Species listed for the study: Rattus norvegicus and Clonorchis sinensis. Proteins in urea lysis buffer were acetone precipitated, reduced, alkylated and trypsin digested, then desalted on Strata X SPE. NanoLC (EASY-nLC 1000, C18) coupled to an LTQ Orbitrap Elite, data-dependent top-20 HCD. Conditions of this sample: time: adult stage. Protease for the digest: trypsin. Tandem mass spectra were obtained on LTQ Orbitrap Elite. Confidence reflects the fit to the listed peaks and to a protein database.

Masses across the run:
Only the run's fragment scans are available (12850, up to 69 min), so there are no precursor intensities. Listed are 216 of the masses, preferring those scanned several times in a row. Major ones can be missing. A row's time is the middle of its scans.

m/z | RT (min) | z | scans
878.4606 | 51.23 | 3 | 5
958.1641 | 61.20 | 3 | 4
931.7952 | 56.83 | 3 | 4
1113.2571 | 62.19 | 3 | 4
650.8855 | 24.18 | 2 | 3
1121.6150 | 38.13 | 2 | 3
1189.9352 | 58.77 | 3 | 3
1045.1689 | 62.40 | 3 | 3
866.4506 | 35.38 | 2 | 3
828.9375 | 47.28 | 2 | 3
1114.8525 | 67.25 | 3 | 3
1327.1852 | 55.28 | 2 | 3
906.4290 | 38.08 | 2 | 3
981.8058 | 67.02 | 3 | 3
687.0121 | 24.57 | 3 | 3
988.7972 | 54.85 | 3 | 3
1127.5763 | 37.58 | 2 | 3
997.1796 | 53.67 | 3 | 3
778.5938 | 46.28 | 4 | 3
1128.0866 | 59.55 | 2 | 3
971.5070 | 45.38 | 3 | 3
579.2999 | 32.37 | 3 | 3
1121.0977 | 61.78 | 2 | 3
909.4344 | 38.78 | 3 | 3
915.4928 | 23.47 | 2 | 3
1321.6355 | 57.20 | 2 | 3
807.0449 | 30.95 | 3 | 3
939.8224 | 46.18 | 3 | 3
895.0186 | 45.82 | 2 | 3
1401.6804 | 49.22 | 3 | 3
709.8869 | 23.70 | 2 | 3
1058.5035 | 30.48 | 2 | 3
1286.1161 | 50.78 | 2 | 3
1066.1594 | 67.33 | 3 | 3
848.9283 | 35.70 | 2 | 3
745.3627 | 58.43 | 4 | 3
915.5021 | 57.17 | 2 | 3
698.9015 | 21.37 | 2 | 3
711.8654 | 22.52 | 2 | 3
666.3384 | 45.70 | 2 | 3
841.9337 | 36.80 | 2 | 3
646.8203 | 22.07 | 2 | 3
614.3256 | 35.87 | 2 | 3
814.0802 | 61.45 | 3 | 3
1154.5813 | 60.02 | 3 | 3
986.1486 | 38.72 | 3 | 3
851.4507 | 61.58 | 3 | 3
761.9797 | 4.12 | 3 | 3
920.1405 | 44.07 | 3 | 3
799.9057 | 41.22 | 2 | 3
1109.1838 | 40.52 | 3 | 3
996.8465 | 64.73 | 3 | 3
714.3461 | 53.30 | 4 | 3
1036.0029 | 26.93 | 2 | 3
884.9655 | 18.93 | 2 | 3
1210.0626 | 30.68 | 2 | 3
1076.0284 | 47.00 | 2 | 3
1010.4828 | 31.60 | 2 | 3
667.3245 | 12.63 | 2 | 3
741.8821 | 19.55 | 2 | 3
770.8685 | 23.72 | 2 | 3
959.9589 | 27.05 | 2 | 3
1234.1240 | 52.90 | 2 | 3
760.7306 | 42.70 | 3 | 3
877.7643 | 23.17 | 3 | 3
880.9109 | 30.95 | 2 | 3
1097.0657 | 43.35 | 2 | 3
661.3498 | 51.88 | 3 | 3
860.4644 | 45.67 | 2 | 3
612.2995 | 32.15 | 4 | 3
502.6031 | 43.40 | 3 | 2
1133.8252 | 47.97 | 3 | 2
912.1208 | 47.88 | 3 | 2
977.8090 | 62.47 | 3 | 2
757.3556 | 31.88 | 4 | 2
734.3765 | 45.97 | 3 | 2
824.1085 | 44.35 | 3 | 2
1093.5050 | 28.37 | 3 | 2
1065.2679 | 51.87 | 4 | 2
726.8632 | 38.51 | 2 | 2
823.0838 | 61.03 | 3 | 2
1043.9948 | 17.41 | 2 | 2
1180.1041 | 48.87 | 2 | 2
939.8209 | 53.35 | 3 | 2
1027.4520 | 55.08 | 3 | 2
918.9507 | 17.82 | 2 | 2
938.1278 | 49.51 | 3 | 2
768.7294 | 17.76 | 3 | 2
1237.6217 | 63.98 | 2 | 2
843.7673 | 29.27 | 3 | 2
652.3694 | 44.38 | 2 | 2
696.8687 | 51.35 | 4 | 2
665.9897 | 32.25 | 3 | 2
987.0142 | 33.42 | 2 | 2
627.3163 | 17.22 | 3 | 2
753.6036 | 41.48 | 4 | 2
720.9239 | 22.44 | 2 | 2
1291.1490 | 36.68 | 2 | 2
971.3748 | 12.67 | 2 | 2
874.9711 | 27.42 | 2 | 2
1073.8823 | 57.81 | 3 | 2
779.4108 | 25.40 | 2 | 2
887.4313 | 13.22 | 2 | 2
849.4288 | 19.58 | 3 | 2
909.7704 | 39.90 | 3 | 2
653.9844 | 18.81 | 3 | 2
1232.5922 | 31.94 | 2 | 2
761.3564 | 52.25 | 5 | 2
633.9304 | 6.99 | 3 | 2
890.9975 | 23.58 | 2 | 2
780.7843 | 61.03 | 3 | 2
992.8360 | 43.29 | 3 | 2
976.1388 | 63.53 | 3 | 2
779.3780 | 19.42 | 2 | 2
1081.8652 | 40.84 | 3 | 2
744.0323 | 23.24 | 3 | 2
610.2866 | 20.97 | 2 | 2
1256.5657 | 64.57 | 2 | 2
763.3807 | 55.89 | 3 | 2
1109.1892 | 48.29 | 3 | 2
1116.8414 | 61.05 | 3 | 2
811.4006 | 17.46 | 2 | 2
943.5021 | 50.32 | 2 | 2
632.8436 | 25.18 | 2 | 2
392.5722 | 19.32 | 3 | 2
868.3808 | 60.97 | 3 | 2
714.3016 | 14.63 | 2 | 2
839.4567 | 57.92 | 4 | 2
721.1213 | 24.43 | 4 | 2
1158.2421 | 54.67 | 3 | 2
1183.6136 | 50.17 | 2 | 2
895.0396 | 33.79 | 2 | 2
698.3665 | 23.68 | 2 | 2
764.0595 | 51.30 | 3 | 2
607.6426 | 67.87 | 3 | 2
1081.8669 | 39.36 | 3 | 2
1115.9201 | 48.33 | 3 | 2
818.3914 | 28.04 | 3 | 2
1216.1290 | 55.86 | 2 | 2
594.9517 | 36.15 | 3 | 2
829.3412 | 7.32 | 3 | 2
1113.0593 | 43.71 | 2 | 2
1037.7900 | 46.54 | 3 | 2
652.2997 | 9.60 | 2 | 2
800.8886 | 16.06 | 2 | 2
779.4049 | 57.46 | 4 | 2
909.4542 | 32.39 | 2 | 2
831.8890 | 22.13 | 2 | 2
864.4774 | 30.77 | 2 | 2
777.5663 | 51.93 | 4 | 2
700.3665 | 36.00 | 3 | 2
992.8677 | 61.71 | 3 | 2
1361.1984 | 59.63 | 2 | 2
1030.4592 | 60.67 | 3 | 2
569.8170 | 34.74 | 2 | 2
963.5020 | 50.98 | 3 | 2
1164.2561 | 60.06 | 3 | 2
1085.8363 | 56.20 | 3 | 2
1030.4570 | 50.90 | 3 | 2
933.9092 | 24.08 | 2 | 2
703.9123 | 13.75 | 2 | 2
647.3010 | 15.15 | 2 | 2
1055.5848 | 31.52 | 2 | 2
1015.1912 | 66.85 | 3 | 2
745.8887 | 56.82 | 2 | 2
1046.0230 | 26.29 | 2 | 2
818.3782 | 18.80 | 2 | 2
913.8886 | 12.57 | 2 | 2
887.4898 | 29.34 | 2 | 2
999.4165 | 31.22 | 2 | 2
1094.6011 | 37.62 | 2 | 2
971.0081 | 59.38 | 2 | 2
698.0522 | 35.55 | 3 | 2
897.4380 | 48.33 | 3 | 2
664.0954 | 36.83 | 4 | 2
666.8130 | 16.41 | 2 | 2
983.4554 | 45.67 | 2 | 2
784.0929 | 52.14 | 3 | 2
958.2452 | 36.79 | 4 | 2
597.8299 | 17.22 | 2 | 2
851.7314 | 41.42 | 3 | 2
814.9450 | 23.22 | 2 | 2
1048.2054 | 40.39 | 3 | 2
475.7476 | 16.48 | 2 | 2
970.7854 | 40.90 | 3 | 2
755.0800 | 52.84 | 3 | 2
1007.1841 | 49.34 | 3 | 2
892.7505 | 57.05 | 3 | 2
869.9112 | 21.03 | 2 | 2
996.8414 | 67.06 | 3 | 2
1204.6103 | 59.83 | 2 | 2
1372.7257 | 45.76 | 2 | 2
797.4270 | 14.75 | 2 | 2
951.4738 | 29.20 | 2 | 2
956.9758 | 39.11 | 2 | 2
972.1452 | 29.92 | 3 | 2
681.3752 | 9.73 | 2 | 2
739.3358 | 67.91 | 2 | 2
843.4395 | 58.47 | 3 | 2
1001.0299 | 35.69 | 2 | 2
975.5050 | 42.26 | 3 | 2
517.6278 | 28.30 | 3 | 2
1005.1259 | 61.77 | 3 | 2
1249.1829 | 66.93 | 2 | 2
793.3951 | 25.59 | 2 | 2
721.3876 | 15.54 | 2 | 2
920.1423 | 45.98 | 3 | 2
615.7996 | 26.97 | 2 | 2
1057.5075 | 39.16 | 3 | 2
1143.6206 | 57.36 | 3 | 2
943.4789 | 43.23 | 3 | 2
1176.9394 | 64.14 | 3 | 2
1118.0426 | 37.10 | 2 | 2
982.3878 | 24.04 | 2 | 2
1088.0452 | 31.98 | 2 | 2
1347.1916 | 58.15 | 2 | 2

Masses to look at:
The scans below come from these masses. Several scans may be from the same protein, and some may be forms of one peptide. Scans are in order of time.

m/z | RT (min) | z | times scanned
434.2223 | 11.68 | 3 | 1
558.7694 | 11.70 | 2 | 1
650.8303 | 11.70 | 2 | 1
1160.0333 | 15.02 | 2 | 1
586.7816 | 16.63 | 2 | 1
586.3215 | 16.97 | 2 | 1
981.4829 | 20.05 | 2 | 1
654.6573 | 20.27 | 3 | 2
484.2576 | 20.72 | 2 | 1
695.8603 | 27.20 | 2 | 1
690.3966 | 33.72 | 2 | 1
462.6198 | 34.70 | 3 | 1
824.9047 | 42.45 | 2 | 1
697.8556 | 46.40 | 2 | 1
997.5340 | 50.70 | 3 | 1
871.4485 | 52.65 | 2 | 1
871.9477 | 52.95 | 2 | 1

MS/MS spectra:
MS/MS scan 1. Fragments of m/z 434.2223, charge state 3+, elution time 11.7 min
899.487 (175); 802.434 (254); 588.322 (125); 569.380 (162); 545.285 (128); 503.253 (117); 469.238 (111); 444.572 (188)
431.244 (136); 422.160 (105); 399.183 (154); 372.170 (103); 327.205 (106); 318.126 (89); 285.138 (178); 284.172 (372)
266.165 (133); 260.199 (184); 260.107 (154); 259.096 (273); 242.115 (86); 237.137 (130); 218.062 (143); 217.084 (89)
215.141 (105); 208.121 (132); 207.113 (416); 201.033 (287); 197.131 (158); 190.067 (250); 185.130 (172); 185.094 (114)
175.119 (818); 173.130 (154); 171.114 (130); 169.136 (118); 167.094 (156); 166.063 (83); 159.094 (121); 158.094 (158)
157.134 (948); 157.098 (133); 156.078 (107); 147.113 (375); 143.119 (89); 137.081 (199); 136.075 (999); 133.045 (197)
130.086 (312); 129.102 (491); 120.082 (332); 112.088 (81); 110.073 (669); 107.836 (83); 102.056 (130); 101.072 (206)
Suggested sequence: AIGC(cam)PSGLNFHK
Certainty: 99%
Close rivals: none
Protein: Cysteine and glycine-rich protein (CLF_105389, H2KTN7)
Peaks accounted for: 110.07: H immonium, 120.08: F immonium, 129.10: y1-H2O+, 130.09: y1-NH3+, 133.05: C(cam) immonium, 147.11: y1+, 157.13: a2+, 185.13: b2+, 242.12: internal-PSG, 266.17: y2-H2O+, 284.17: y2+, 399.18: internal-NFH, 431.24: y3+, 545.29: y4+, 802.43: y7+, 899.49: y8+

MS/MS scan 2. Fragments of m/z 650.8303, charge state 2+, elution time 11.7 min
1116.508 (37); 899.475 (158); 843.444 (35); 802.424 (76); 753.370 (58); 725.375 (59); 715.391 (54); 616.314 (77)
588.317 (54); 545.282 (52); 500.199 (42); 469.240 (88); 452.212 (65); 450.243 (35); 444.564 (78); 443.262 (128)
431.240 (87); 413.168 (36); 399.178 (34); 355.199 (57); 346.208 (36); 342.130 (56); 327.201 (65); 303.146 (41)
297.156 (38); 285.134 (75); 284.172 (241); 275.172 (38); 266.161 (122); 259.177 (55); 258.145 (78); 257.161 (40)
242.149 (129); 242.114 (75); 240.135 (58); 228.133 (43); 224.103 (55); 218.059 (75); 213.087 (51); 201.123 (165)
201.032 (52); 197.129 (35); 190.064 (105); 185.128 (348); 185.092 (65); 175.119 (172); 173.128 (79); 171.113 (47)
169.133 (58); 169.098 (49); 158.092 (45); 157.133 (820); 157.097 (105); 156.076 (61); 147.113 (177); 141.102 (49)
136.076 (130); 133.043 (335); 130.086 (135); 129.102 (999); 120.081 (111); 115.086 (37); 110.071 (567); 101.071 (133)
Same neutral mass as scan 1, at another charge and at about the same time. Recurring here: that scan's b2+, y1+, y2+, y3+, y4+, y7+ and y8+.
Suggested sequence: AIGC(cam)PSGLNFHK
Certainty: 99%
Close rivals: none
Protein: Cysteine and glycine-rich protein (CLF_105389, H2KTN7)
Peaks accounted for: 110.07: H immonium, 120.08: F immonium, 129.10: y1-H2O+, 130.09: y1-NH3+, 133.04: C(cam) immonium, 147.11: y1+, 157.10: internal-PS-CO, 157.13: a2+, 171.11: internal-IG, 185.09: internal-PS, 185.13: b2+, 190.06: internal-GC(cam)-CO, 218.06: internal-GC(cam), 224.10: internal-PSG-H2O, 228.13: internal-LN, 240.14: internal-SGL-H2O, 242.11: internal-PSG, 242.15: b3+, 258.15: internal-SGL, 266.16: y2-H2O+, 284.17: y2+, 285.13: internal-FH, 355.20: internal-PSGL, 399.18: internal-NFH, 431.24: y3+, 450.24: y8++, 469.24: internal-PSGLN, 545.28: y4+, 715.39: y6+, 802.42: y7+, 899.48: y8+, 1116.51: y10+

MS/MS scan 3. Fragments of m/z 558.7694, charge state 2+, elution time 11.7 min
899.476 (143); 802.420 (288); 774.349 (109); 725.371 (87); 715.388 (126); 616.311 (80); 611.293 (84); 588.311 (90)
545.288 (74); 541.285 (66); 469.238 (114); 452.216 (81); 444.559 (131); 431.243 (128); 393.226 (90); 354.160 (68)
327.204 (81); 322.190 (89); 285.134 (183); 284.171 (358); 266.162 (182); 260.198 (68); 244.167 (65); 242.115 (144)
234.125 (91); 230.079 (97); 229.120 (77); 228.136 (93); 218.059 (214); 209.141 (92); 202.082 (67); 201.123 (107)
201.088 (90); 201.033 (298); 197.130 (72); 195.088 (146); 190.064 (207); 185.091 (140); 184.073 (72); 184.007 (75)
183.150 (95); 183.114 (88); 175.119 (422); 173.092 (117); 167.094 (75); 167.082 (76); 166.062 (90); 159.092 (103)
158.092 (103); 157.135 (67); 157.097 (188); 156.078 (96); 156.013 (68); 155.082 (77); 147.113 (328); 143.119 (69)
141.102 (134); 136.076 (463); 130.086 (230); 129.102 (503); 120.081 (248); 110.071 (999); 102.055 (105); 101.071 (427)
Against scan 1, the neutral mass is about 184.12 Da lighter. Recurring here: scan 1's y1+, y2+, y3+, y4+, y7+ and y8+.
Suggested sequence: GC(cam)PSGLNFHK
Certainty: 99%
Close rivals: none
Protein: Cysteine and glycine-rich protein (CLF_105389, H2KTN7)
Peaks accounted for: 110.07: H immonium, 120.08: F immonium, 129.10: y1-H2O+, 130.09: y1-NH3+, 147.11: y1+, 190.06: a2+, 218.06: b2+, 242.12: internal-PSG, 266.16: y2-H2O+, 284.17: y2+, 431.24: y3+, 469.24: internal-PSGLN, 545.29: y4+, 616.31: internal-PSGLNF, 715.39: y6+, 802.42: y7+, 899.48: y8+

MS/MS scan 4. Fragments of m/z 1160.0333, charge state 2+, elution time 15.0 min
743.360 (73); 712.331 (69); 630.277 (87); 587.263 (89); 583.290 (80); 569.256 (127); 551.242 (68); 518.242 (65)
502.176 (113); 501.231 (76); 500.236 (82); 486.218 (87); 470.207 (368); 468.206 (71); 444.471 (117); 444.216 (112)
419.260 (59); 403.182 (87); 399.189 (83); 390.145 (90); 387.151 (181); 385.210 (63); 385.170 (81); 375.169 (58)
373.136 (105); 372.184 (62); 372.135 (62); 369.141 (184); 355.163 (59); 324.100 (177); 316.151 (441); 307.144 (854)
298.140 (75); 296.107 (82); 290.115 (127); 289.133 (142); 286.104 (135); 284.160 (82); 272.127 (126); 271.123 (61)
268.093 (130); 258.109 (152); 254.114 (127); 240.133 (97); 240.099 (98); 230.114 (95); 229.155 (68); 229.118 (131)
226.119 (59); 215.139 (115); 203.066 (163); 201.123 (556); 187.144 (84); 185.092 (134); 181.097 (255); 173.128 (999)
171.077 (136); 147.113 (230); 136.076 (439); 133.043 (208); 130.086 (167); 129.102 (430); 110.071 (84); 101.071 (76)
Suggested sequence: SLDSTTLC(cam)TQKDEQEIYC(cam)K
Certainty: 90%
Close rivals: none
Protein: Cysteine and glycine-rich protein (CLF_105389, H2KTN7)
Peaks accounted for: 101.07: Q immonium, 129.10: y1-H2O+, 130.09: y1-NH3+, 133.04: C(cam) immonium, 136.08: Y immonium, 147.11: y1+, 173.13: a2+, 187.14: internal-TL-CO, 201.12: b2+, 203.07: internal-DS, 215.14: internal-TL, 229.12: internal-LD, 230.11: internal-TQ, 240.10: internal-EQ-H2O, 258.11: internal-EQ, 289.13: y2-H2O+, 290.12: y2-NH3+, 296.11: internal-YC(cam)-CO, 298.14: b3-H2O+, 307.14: y2+, 316.15: b3+, 324.10: internal-YC(cam), 369.14: internal-EQE-H2O, 372.14: internal-C(cam)TQ-H2O, 373.14: internal-DEQ, 375.17: internal-TLC(cam), 385.17: b4-H2O+, 387.15: internal-EQE, 390.15: internal-C(cam)TQ, 403.18: b4+, 470.21: y3+, 486.22: b5-H2O+, 500.24: internal-EQEI, 501.23: internal-QKDE, 502.18: internal-DEQE, 518.24: internal-C(cam)TQK, 583.29: y4+, 587.26: b6-H2O+, 712.33: y5+

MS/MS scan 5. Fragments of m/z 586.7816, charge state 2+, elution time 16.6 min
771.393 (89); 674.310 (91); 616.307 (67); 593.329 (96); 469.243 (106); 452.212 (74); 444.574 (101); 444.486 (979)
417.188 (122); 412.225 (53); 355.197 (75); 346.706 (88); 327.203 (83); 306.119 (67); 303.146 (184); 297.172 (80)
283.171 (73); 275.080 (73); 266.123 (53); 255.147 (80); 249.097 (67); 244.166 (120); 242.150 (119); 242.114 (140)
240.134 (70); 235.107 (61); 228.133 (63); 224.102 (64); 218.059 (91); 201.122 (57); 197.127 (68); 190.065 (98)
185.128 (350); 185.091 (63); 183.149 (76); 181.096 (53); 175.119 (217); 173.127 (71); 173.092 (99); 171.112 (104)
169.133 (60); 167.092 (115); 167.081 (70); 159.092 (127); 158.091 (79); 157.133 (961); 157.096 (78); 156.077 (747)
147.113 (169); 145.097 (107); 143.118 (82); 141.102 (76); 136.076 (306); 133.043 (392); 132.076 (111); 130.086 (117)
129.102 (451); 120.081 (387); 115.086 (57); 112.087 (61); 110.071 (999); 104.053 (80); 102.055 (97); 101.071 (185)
Relative to scan 1, this peptide measures about 128.10 Da lighter. Shared peaks include scan 1's b2+. Moved by the same mass: that scan's y2+ to 156.08 (y1+ here), y3+ to 303.15 (y2+ here), y4+ to 417.19 (y3+ here).
Suggested sequence: AIGC(cam)PSGLNFH
Certainty: 99%
Close rivals: none
Protein: Cysteine and glycine-rich protein (CLF_105389, H2KTN7)
Peaks accounted for: 110.07: H immonium, 120.08: F immonium, 133.04: C(cam) immonium, 156.08: y1+, 157.13: a2+, 185.13: b2+, 224.10: internal-PSG-H2O, 242.11: internal-PSG, 242.15: b3+, 303.15: y2+, 355.20: internal-PSGL, 417.19: y3+, 469.24: internal-PSGLN, 616.31: internal-PSGLNF

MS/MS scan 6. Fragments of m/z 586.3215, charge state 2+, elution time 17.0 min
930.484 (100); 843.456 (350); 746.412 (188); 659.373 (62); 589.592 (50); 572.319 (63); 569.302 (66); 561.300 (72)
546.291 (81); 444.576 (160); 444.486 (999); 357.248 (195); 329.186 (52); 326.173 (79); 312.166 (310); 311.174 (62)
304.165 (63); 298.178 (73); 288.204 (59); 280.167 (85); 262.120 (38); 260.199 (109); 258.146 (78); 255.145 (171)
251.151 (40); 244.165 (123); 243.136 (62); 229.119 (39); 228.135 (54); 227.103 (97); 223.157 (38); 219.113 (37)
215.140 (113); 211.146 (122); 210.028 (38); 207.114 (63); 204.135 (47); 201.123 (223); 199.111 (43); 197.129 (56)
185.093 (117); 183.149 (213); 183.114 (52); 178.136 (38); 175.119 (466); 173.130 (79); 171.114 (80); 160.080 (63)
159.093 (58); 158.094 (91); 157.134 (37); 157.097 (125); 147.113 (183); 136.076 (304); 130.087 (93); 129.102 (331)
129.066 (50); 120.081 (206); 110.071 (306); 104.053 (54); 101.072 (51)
Suggested sequence: AGLSPSLIEER
Certainty: 99%
Close rivals: none
Protein: Acyl carrier protein (CSKR_111630, A0A8T1M4Y0)
Peaks accounted for: 101.07: a2+, 129.07: b2+, 158.09: y1-NH3+, 175.12: y1+, 258.15: internal-GLS, 280.17: internal-LSP-H2O, 298.18: internal-LSP, 304.17: y2+, 311.17: b4-H2O+, 329.19: b4+, 546.29: y4+, 659.37: y5+, 746.41: y6+, 843.46: y7+, 930.48: y8+

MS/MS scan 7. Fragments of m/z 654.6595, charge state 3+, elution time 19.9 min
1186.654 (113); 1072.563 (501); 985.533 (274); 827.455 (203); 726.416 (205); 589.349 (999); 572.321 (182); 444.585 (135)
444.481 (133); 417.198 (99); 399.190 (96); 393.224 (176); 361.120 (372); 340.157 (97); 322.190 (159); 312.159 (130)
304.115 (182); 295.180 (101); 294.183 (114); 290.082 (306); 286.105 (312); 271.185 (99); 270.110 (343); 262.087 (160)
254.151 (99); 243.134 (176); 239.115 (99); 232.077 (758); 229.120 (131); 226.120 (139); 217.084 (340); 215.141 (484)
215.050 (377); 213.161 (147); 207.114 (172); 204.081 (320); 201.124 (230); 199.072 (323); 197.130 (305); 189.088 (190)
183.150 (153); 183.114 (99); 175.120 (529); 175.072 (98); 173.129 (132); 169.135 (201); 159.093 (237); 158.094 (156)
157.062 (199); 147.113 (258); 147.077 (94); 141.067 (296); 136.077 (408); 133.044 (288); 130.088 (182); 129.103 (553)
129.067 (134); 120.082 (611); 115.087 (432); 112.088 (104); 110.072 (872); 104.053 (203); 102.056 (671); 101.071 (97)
Suggested sequence: AC(cam)ELSSELSGTTHPVAFR
Certainty: 75%
Close rivals: none
Peaks accounted for: 102.06: E immonium, 110.07: H immonium, 112.09: R-NH3 immonium, 120.08: F immonium, 133.04: C(cam) immonium, 158.09: y1-NH3+, 175.12: y1+, 204.08: a2+, 232.08: b2+, 286.11: internal-SSE-H2O, 295.18: y5++, 304.12: internal-SSE, 322.19: y2+, 361.12: b3+, 393.22: y3+, 417.20: internal-ELSS, 572.32: y5-NH3+, 589.35: y5+, 726.42: y6+, 827.46: y7+, 985.53: y9+, 1072.56: y10+

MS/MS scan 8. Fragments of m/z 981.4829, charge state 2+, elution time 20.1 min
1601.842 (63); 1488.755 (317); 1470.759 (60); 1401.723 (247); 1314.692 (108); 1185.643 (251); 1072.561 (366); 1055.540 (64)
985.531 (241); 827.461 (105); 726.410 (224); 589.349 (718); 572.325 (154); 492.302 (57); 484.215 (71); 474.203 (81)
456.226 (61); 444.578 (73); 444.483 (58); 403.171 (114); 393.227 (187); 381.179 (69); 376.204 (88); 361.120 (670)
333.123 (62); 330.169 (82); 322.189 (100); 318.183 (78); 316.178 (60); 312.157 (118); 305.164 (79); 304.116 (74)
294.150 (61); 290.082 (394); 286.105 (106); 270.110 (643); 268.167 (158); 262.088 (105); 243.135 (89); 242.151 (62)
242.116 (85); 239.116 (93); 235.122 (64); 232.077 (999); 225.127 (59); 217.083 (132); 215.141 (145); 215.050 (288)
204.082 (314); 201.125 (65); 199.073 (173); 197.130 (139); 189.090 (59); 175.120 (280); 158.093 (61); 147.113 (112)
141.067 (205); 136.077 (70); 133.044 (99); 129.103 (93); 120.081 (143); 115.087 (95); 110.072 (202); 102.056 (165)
Suggested sequence: AC(cam)ELSSELSGTTHPVAFR
Certainty: 75%
Close rivals: none
Peaks accounted for: 102.06: E immonium, 110.07: H immonium, 120.08: F immonium, 133.04: C(cam) immonium, 158.09: y1-NH3+, 175.12: y1+, 189.09: internal-SE-CO, 197.13: internal-PV, 199.07: internal-SE-H2O, 201.13: internal-LS, 204.08: a2+, 215.14: internal-EL-CO, 217.08: internal-SE, 232.08: b2+, 235.12: internal-HP, 239.12: internal-TH, 243.14: internal-EL, 262.09: internal-C(cam)E-CO, 268.17: internal-PVA, 286.11: internal-SSE-H2O, 290.08: internal-C(cam)E, 304.12: internal-SSE, 305.16: y2-NH3+, 312.16: internal-ELS-H2O, 318.18: internal-VAF, 322.19: y2+, 330.17: internal-ELS, 333.12: a3+, 361.12: b3+, 376.20: y3-NH3+, 393.23: y3+, 474.20: b4+, 492.30: y4+, 572.33: y5-NH3+, 589.35: y5+, 726.41: y6+, 827.46: y7+, 985.53: y9+, 1055.54: y10-NH3+, 1072.56: y10+, 1185.64: y11+, 1314.69: y12+, 1401.72: y13+, 1488.76: y14+, 1601.84: y15+

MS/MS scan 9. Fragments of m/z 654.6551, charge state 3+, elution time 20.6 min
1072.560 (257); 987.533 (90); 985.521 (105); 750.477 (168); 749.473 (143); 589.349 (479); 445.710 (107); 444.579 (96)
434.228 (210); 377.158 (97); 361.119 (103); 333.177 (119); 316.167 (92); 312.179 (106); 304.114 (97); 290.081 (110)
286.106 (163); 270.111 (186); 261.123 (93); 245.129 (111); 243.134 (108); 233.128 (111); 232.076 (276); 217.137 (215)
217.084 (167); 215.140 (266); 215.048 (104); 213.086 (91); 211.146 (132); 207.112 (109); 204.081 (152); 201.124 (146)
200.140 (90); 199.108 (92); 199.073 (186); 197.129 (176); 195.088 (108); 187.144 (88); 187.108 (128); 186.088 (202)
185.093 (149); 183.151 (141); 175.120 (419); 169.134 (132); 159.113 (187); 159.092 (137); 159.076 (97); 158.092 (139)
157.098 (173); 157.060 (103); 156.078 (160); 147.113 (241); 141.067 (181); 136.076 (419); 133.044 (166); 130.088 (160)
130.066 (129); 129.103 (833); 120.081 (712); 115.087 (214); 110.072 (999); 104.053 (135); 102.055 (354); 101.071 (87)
Suggested sequence: AC(cam)ELSSELSGTTHPVAFR
Certainty: 40%
Close rivals: none
Peaks accounted for: 102.06: E immonium, 110.07: H immonium, 120.08: F immonium, 133.04: C(cam) immonium, 158.09: y1-NH3+, 175.12: y1+, 204.08: a2+, 232.08: b2+, 286.11: internal-SSE-H2O, 304.11: internal-SSE, 361.12: b3+, 589.35: y5+, 985.52: y9+, 1072.56: y10+

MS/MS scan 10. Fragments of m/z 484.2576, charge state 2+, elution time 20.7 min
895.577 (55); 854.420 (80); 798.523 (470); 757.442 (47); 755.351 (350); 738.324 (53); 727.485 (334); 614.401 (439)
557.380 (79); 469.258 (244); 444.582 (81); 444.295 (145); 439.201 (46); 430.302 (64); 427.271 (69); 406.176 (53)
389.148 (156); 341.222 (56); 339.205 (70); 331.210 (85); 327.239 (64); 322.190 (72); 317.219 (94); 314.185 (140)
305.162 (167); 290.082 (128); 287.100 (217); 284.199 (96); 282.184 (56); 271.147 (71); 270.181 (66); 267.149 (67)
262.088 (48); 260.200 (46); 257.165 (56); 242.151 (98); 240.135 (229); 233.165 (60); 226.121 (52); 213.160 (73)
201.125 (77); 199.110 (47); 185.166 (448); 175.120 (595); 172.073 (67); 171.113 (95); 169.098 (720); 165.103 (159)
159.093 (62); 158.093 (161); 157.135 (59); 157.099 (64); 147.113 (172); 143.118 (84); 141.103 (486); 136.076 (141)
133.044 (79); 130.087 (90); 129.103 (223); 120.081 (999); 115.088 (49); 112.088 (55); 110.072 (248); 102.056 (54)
Suggested sequence: LVGNDFFR
Certainty: 99%
Close rivals: none
Protein: Mitochondrial glutamate carrier 2 (CSKR_105451, A0A8T1N0L5)
Peaks accounted for: 112.09: R-NH3 immonium, 120.08: F immonium, 158.09: y1-NH3+, 175.12: y1+, 185.17: a2+, 213.16: b2+, 270.18: b3+, 287.10: internal-GND, 305.16: y2-NH3+, 322.19: y2+, 469.26: y3+, 738.32: y6-NH3+, 755.35: y6+, 854.42: y7+

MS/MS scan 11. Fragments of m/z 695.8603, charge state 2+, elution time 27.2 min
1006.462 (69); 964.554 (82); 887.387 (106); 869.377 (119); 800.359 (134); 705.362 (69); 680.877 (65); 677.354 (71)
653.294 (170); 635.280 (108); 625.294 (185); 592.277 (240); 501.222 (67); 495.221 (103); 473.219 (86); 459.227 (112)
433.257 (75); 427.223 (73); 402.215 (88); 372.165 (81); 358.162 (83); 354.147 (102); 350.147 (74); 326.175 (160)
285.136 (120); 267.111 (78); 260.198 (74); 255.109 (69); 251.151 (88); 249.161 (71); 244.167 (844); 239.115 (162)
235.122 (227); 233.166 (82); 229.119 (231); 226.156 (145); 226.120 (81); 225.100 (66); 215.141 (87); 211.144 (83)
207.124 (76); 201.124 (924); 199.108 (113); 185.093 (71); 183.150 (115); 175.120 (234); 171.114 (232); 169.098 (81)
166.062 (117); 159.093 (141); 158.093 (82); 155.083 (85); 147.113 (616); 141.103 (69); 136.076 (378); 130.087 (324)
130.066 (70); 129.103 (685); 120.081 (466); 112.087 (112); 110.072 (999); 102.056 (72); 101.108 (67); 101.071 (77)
Suggested sequence: DLADTHFSFIPK
Certainty: 99%
Close rivals: none
Protein: Mitochondrial glutamate carrier 2 (CSKR_105451, A0A8T1N0L5)
Peaks accounted for: 101.11: K immonium, 110.07: H immonium, 120.08: F immonium, 129.10: y1-H2O+, 130.09: y1-NH3+, 147.11: y1+, 183.15: internal-IP-CO, 201.12: a2+, 211.14: internal-IP, 226.16: y2-H2O+, 229.12: b2+, 239.12: internal-TH, 244.17: y2+, 285.14: internal-HF, 372.17: internal-HFS, 473.22: internal-THFS, 625.29: a6+, 635.28: b6-H2O+, 653.29: b6+, 800.36: b7+, 869.38: b8-H2O+, 887.39: b8+

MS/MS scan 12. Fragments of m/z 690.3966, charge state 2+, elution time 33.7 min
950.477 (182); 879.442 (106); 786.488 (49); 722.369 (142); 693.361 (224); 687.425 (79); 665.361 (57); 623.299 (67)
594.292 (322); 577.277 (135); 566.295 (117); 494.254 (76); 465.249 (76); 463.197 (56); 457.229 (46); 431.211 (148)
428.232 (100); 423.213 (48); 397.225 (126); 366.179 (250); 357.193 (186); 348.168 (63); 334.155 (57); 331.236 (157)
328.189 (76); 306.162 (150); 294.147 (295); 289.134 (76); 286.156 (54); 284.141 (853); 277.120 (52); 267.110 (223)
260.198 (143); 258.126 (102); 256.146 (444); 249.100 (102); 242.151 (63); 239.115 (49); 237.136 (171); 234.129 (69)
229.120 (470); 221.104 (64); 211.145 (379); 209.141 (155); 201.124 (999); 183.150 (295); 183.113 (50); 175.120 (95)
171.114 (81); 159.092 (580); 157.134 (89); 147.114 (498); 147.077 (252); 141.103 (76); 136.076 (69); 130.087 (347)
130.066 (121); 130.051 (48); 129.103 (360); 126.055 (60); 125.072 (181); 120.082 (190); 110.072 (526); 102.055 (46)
Suggested sequence: DIVEHVWAVALK
Certainty: 99%
Close rivals: none
Protein: Acyl carrier protein (CSKR_111630, A0A8T1M4Y0)
Peaks accounted for: 102.06: E immonium, 110.07: H immonium, 129.10: y1-H2O+, 130.09: y1-NH3+, 147.11: y1+, 159.09: W immonium, 171.11: internal-AV, 201.12: a2+, 209.14: internal-HV-CO, 229.12: b2+, 237.14: internal-HV, 239.12: internal-EH-CO, 242.15: internal-AVA, 249.10: internal-EH-H2O, 258.13: internal-WA, 260.20: y2+, 267.11: internal-EH, 286.16: internal-VW, 328.19: b3+, 331.24: y3+, 348.17: internal-VEH-H2O, 357.19: internal-VWA, 366.18: internal-VEH, 423.21: internal-HVW, 428.23: internal-WAVA, 457.23: b4+, 465.25: internal-VEHV, 494.25: internal-HVWA, 566.30: a5+, 594.29: b5+, 665.36: a6+, 687.43: y6+, 693.36: b6+, 786.49: y7+, 879.44: b7+, 950.48: b8+

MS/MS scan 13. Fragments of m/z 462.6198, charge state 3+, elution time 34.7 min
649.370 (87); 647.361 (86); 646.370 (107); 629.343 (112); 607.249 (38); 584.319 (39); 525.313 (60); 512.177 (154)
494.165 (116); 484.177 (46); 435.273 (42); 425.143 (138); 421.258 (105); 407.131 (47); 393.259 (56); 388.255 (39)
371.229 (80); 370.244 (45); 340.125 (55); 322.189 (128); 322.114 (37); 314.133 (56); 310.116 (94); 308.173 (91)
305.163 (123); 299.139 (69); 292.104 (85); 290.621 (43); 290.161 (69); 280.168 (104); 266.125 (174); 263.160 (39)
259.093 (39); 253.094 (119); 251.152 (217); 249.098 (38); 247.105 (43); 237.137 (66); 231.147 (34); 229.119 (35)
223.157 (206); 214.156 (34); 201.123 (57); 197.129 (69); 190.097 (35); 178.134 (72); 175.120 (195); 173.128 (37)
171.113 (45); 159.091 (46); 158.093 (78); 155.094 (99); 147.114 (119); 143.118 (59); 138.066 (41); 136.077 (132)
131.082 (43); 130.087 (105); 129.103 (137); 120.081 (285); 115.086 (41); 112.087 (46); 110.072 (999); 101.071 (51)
Suggested sequence: HLGLLDLVHQLK
Certainty: 99%
Close rivals: none
Protein: Solute carrier family 12 member 6 (CLF_100590, G7Y3T4)
Peaks accounted for: 101.07: Q immonium, 110.07: H immonium, 129.10: y1-H2O+, 130.09: y1-NH3+, 147.11: y1+, 223.16: a2+, 251.15: b2+, 263.16: y4++, 290.16: b3-H2O+, 308.17: b3+, 370.24: y3-H2O+, 371.23: y3-NH3+, 388.26: y3+, 421.26: b4+, 525.31: y4+, 649.37: b6+

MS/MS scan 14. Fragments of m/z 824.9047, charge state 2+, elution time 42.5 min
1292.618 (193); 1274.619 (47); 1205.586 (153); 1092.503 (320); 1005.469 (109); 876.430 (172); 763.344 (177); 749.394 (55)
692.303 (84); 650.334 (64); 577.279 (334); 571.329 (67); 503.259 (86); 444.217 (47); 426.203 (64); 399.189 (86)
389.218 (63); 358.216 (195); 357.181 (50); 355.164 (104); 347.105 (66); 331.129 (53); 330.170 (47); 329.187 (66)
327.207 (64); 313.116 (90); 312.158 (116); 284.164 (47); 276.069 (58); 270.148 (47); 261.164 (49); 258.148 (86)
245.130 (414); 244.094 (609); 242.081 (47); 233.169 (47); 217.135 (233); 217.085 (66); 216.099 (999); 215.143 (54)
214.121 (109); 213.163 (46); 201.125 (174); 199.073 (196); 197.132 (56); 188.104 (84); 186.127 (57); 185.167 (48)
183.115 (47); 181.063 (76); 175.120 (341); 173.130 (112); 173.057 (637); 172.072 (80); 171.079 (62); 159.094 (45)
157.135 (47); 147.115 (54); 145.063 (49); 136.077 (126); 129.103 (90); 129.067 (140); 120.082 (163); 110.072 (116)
Suggested sequence: DGALSLSEIADC(cam)LER
Certainty: 99%
Close rivals: none
Protein: 16 kDa calcium-binding protein (CLF_102436, H2KPQ5)
Peaks accounted for: 129.07: internal-GA, 145.06: a2+, 173.06: b2+, 173.13: internal-LS-CO, 175.12: y1+, 183.12: internal-LS-H2O, 199.07: internal-SE-H2O, 201.13: internal-LS, 216.10: a3+, 217.09: internal-SE, 244.09: b3+, 276.07: internal-DC(cam), 312.16: internal-LSE-H2O, 330.17: internal-LSE, 347.11: internal-ADC(cam), 357.18: b4+, 426.20: b5-H2O+, 444.22: b5+, 577.28: y4+, 692.30: y5+, 763.34: y6+, 876.43: y7+, 1005.47: y8+, 1092.50: y9+, 1205.59: y10+, 1274.62: y11-H2O+, 1292.62: y11+
Probable co-eluting peptide: TNIPFLVNVFNNQK (2+, m/z 824.46): 147.12: y1+, 389.22: y3+, 503.26: y4+, 650.33: y5+, 749.39: y6+

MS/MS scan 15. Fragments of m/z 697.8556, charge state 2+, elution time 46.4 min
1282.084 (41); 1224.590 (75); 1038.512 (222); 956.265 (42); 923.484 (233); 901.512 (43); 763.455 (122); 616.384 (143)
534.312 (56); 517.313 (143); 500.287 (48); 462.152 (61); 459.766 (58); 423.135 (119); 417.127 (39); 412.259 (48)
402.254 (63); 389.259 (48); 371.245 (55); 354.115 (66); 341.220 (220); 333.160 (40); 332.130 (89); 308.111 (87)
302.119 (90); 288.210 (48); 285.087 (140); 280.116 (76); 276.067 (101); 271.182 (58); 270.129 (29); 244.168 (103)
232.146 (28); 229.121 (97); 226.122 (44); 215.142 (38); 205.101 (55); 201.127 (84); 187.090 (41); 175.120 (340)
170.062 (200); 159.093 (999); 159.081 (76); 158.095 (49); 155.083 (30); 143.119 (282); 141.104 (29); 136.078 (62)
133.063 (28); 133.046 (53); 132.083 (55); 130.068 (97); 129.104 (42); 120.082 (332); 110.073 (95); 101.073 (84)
Suggested sequence: GIWDC(cam)FVQTLR
Certainty: 99%
Close rivals: none
Protein: Mitochondrial glutamate carrier 2 (CSKR_105451, A0A8T1N0L5)
Peaks accounted for: 101.07: Q immonium, 120.08: F immonium, 133.05: C(cam) immonium, 143.12: a2+, 158.10: y1-NH3+, 159.09: W immonium, 175.12: y1+, 215.14: internal-TL, 271.18: y2-NH3+, 276.07: internal-DC(cam), 280.12: internal-C(cam)F-CO, 308.11: internal-C(cam)F, 371.25: y3-H2O+, 423.14: internal-DC(cam)F, 500.29: y4-NH3+, 517.31: y4+, 616.38: y5+, 763.46: y6+, 923.48: y7+, 1038.51: y8+, 1224.59: y9+

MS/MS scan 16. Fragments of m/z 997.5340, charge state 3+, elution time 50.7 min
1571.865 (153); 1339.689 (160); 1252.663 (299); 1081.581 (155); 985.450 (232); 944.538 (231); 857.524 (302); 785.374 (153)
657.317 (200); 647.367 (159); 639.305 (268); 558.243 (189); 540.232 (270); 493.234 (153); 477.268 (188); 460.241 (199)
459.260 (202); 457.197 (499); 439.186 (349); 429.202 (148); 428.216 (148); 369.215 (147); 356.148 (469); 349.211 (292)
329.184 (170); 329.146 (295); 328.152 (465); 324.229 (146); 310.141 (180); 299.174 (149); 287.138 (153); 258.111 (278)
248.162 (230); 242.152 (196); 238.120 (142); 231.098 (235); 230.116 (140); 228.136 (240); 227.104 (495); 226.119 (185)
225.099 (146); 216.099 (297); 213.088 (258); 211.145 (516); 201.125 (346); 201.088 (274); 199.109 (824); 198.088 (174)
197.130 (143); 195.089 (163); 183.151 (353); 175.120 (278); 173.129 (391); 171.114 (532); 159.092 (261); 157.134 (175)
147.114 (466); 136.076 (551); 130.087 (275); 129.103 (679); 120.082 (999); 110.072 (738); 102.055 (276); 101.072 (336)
Suggested sequence: TPEETVQEAINTAIQIGNHSPIAVQTTK
Certainty: 99%
Close rivals: none
Protein: Delta(3,5)-Delta(2,4)-dienoyl-CoA isomerase, mitochondrial (CSKR_109855, A0A8T1MEP2)
Peaks accounted for: 101.07: Q immonium, 102.06: E immonium, 110.07: H immonium, 129.10: y1-H2O+, 130.09: y1-NH3+, 147.11: y1+, 171.11: a2+, 173.13: internal-TV-CO, 183.15: internal-PI-CO, 198.09: internal-NT-H2O, 199.11: b2+, 201.09: internal-EA, 201.13: internal-TV, 211.15: internal-PI, 213.09: internal-ET-H2O, 216.10: internal-NT, 225.10: internal-HS, 227.10: internal-PE, 228.14: internal-VQ, 230.12: internal-QT, 231.10: internal-ET, 242.15: internal-IQ, 248.16: y2+, 258.11: internal-QE, 287.14: internal-NTA, 299.17: internal-AIN, 310.14: b3-H2O+, 328.15: b3+, 329.15: internal-QEA, 329.18: internal-TVQ, 349.21: y3+, 356.15: internal-PEE, 369.22: internal-SPIA, 428.22: internal-VQEA, 429.20: a4+, 439.19: b4-H2O+, 457.20: b4+, 459.26: y4-H2O+, 460.24: y4-NH3+, 477.27: y4+, 540.23: b5-H2O+, 558.24: b5+, 639.31: b6-H2O+, 647.37: y6+, 657.32: b6+, 785.37: b7+, 857.52: y8+, 944.54: y9+, 985.45: b9+, 1252.66: y12+

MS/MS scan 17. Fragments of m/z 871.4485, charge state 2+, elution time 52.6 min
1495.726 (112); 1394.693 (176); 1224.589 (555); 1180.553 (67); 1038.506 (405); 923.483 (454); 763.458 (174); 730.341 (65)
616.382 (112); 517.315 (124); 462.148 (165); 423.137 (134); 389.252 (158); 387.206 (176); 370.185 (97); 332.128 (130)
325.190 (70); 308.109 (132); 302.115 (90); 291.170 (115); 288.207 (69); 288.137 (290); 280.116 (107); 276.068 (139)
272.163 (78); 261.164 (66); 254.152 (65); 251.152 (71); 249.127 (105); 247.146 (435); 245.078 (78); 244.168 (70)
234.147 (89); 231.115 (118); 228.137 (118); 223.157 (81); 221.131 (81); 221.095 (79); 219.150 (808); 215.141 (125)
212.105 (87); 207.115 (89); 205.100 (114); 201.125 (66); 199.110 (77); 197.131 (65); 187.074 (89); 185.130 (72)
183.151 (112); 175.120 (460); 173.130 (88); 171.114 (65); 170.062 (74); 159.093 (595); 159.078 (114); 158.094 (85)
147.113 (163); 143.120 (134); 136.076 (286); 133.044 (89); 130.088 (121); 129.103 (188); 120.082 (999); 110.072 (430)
Against scan 15, the neutral mass is about 347.19 Da heavier. The peaks in common include scan 15's y1+, y4+, y5+, y6+, y7+, y8+ and y9+.
Suggested sequence: VFTGIWDC(cam)FVQTLR
Certainty: 99%
Close rivals: none
Protein: Mitochondrial glutamate carrier 2 (CSKR_105451, A0A8T1N0L5)
Peaks accounted for: 120.08: F immonium, 133.04: C(cam) immonium, 143.12: internal-GI-CO, 158.09: y1-NH3+, 159.08: internal-TG, 159.09: W immonium, 171.11: internal-GI, 175.12: y1+, 197.13: internal-TL-H2O, 215.14: internal-TL, 219.15: a2+, 221.13: internal-FT-CO, 228.14: internal-VQ, 231.12: internal-FT-H2O, 247.15: b2+, 249.13: internal-FT, 254.15: internal-TGI-H2O, 272.16: internal-TGI, 276.07: internal-DC(cam), 280.12: internal-C(cam)F-CO, 288.21: y2+, 302.12: internal-WD, 308.11: internal-C(cam)F, 387.21: b4-H2O+, 389.25: y3+, 423.14: internal-DC(cam)F, 462.15: internal-WDC(cam), 517.32: y4+, 616.38: y5+, 763.46: y6+, 923.48: y7+, 1038.51: y8+, 1224.59: y9+, 1394.69: y11+, 1495.73: y12+

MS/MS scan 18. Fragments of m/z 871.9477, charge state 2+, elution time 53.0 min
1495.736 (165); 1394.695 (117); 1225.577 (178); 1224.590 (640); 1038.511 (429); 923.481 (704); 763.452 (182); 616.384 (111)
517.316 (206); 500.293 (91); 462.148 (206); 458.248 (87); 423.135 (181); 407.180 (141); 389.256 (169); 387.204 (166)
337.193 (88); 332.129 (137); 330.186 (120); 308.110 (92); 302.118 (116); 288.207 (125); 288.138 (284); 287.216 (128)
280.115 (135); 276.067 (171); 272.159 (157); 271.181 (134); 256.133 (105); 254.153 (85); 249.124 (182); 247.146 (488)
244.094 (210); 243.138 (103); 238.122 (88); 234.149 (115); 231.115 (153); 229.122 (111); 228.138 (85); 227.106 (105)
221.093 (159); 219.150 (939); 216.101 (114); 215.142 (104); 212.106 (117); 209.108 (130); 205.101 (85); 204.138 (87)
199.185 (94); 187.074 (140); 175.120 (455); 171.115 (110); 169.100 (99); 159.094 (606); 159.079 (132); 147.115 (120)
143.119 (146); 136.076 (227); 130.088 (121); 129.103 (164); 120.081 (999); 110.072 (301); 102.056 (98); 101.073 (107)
Suggested sequence: VFTGIWDC(cam)FVQTLR picked at isotope +1
Certainty: 99%
Close rivals: none
Protein: Mitochondrial glutamate carrier 2 (CSKR_105451, A0A8T1N0L5)
Peaks accounted for: 101.07: Q immonium, 120.08: F immonium, 143.12: internal-GI-CO, 159.08: internal-TG, 159.09: W immonium, 171.12: internal-GI, 175.12: y1+, 215.14: internal-TL, 219.15: a2+, 228.14: internal-VQ, 231.12: internal-FT-H2O, 247.15: b2+, 249.12: internal-FT, 271.18: y2-NH3+, 276.07: internal-DC(cam), 280.12: internal-C(cam)F-CO, 288.21: y2+, 302.12: internal-WD, 308.11: internal-C(cam)F, 330.19: b3-H2O+, 387.20: b4-H2O+, 389.26: y3+, 407.18: internal-C(cam)FV, 423.14: internal-DC(cam)F, 462.15: internal-WDC(cam), 500.29: b5-H2O+, 517.32: y4+, 616.38: y5+, 763.45: y6+, 923.48: y7+, 1038.51: y8+, 1224.59: y9+, 1225.58: b10+, 1394.70: y11+, 1495.74: y12+

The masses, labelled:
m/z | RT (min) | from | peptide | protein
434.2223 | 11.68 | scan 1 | AIGC(cam)PSGLNFHK | Cysteine and glycine-rich protein (H2KTN7)
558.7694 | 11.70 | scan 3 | GC(cam)PSGLNFHK | Cysteine and glycine-rich protein (H2KTN7)
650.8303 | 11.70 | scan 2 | AIGC(cam)PSGLNFHK | Cysteine and glycine-rich protein (H2KTN7)
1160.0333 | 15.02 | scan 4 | SLDSTTLC(cam)TQKDEQEIYC(cam)K | Cysteine and glycine-rich protein (H2KTN7)
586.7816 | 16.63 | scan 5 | AIGC(cam)PSGLNFH | Cysteine and glycine-rich protein (H2KTN7)
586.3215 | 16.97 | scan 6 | AGLSPSLIEER | Acyl carrier protein (A0A8T1M4Y0)
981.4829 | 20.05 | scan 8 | AC(cam)ELSSELSGTTHPVAFR (uncertain) | -
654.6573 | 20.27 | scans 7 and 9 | AC(cam)ELSSELSGTTHPVAFR (uncertain) | -
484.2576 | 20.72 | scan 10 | LVGNDFFR | Mitochondrial glutamate carrier 2 (A0A8T1N0L5)
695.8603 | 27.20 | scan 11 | DLADTHFSFIPK | Mitochondrial glutamate carrier 2 (A0A8T1N0L5)
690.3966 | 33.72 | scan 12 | DIVEHVWAVALK | Acyl carrier protein (A0A8T1M4Y0)
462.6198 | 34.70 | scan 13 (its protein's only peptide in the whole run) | HLGLLDLVHQLK | Solute carrier family 12 member 6 (G7Y3T4) (rests on one peptide)
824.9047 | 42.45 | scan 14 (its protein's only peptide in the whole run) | DGALSLSEIADC(cam)LER | 16 kDa calcium-binding protein (H2KPQ5) (rests on one peptide)
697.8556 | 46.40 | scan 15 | GIWDC(cam)FVQTLR | Mitochondrial glutamate carrier 2 (A0A8T1N0L5)
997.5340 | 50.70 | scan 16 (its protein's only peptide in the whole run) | TPEETVQEAINTAIQIGNHSPIAVQTTK | Delta(3,5)-Delta(2,4)-dienoyl-CoA isomerase, mitochondrial (A0A8T1MEP2) (rests on one peptide)
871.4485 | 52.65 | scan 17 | VFTGIWDC(cam)FVQTLR | Mitochondrial glutamate carrier 2 (A0A8T1N0L5)
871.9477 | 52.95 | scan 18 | VFTGIWDC(cam)FVQTLR picked at isotope +1 | Mitochondrial glutamate carrier 2 (A0A8T1N0L5)

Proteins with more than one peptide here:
- Scans 1, 2, 3, 4 and 5: 4 peptides of Cysteine and glycine-rich protein (CLF_105389, H2KTN7). These scans cover residues 125-136 and 147-165 of its 189 residues.
- Scans 6 and 12: 2 peptides of Acyl carrier protein (CSKR_111630, A0A8T1M4Y0). These scans cover residues 117-127 and 188-199 of its 204 residues.
- Scans 10, 11, 15, 17 and 18: 4 peptides of Mitochondrial glutamate carrier 2 (CSKR_105451, A0A8T1N0L5). These scans cover residues 5-16, 89-96 and 255-268 of its 311 residues.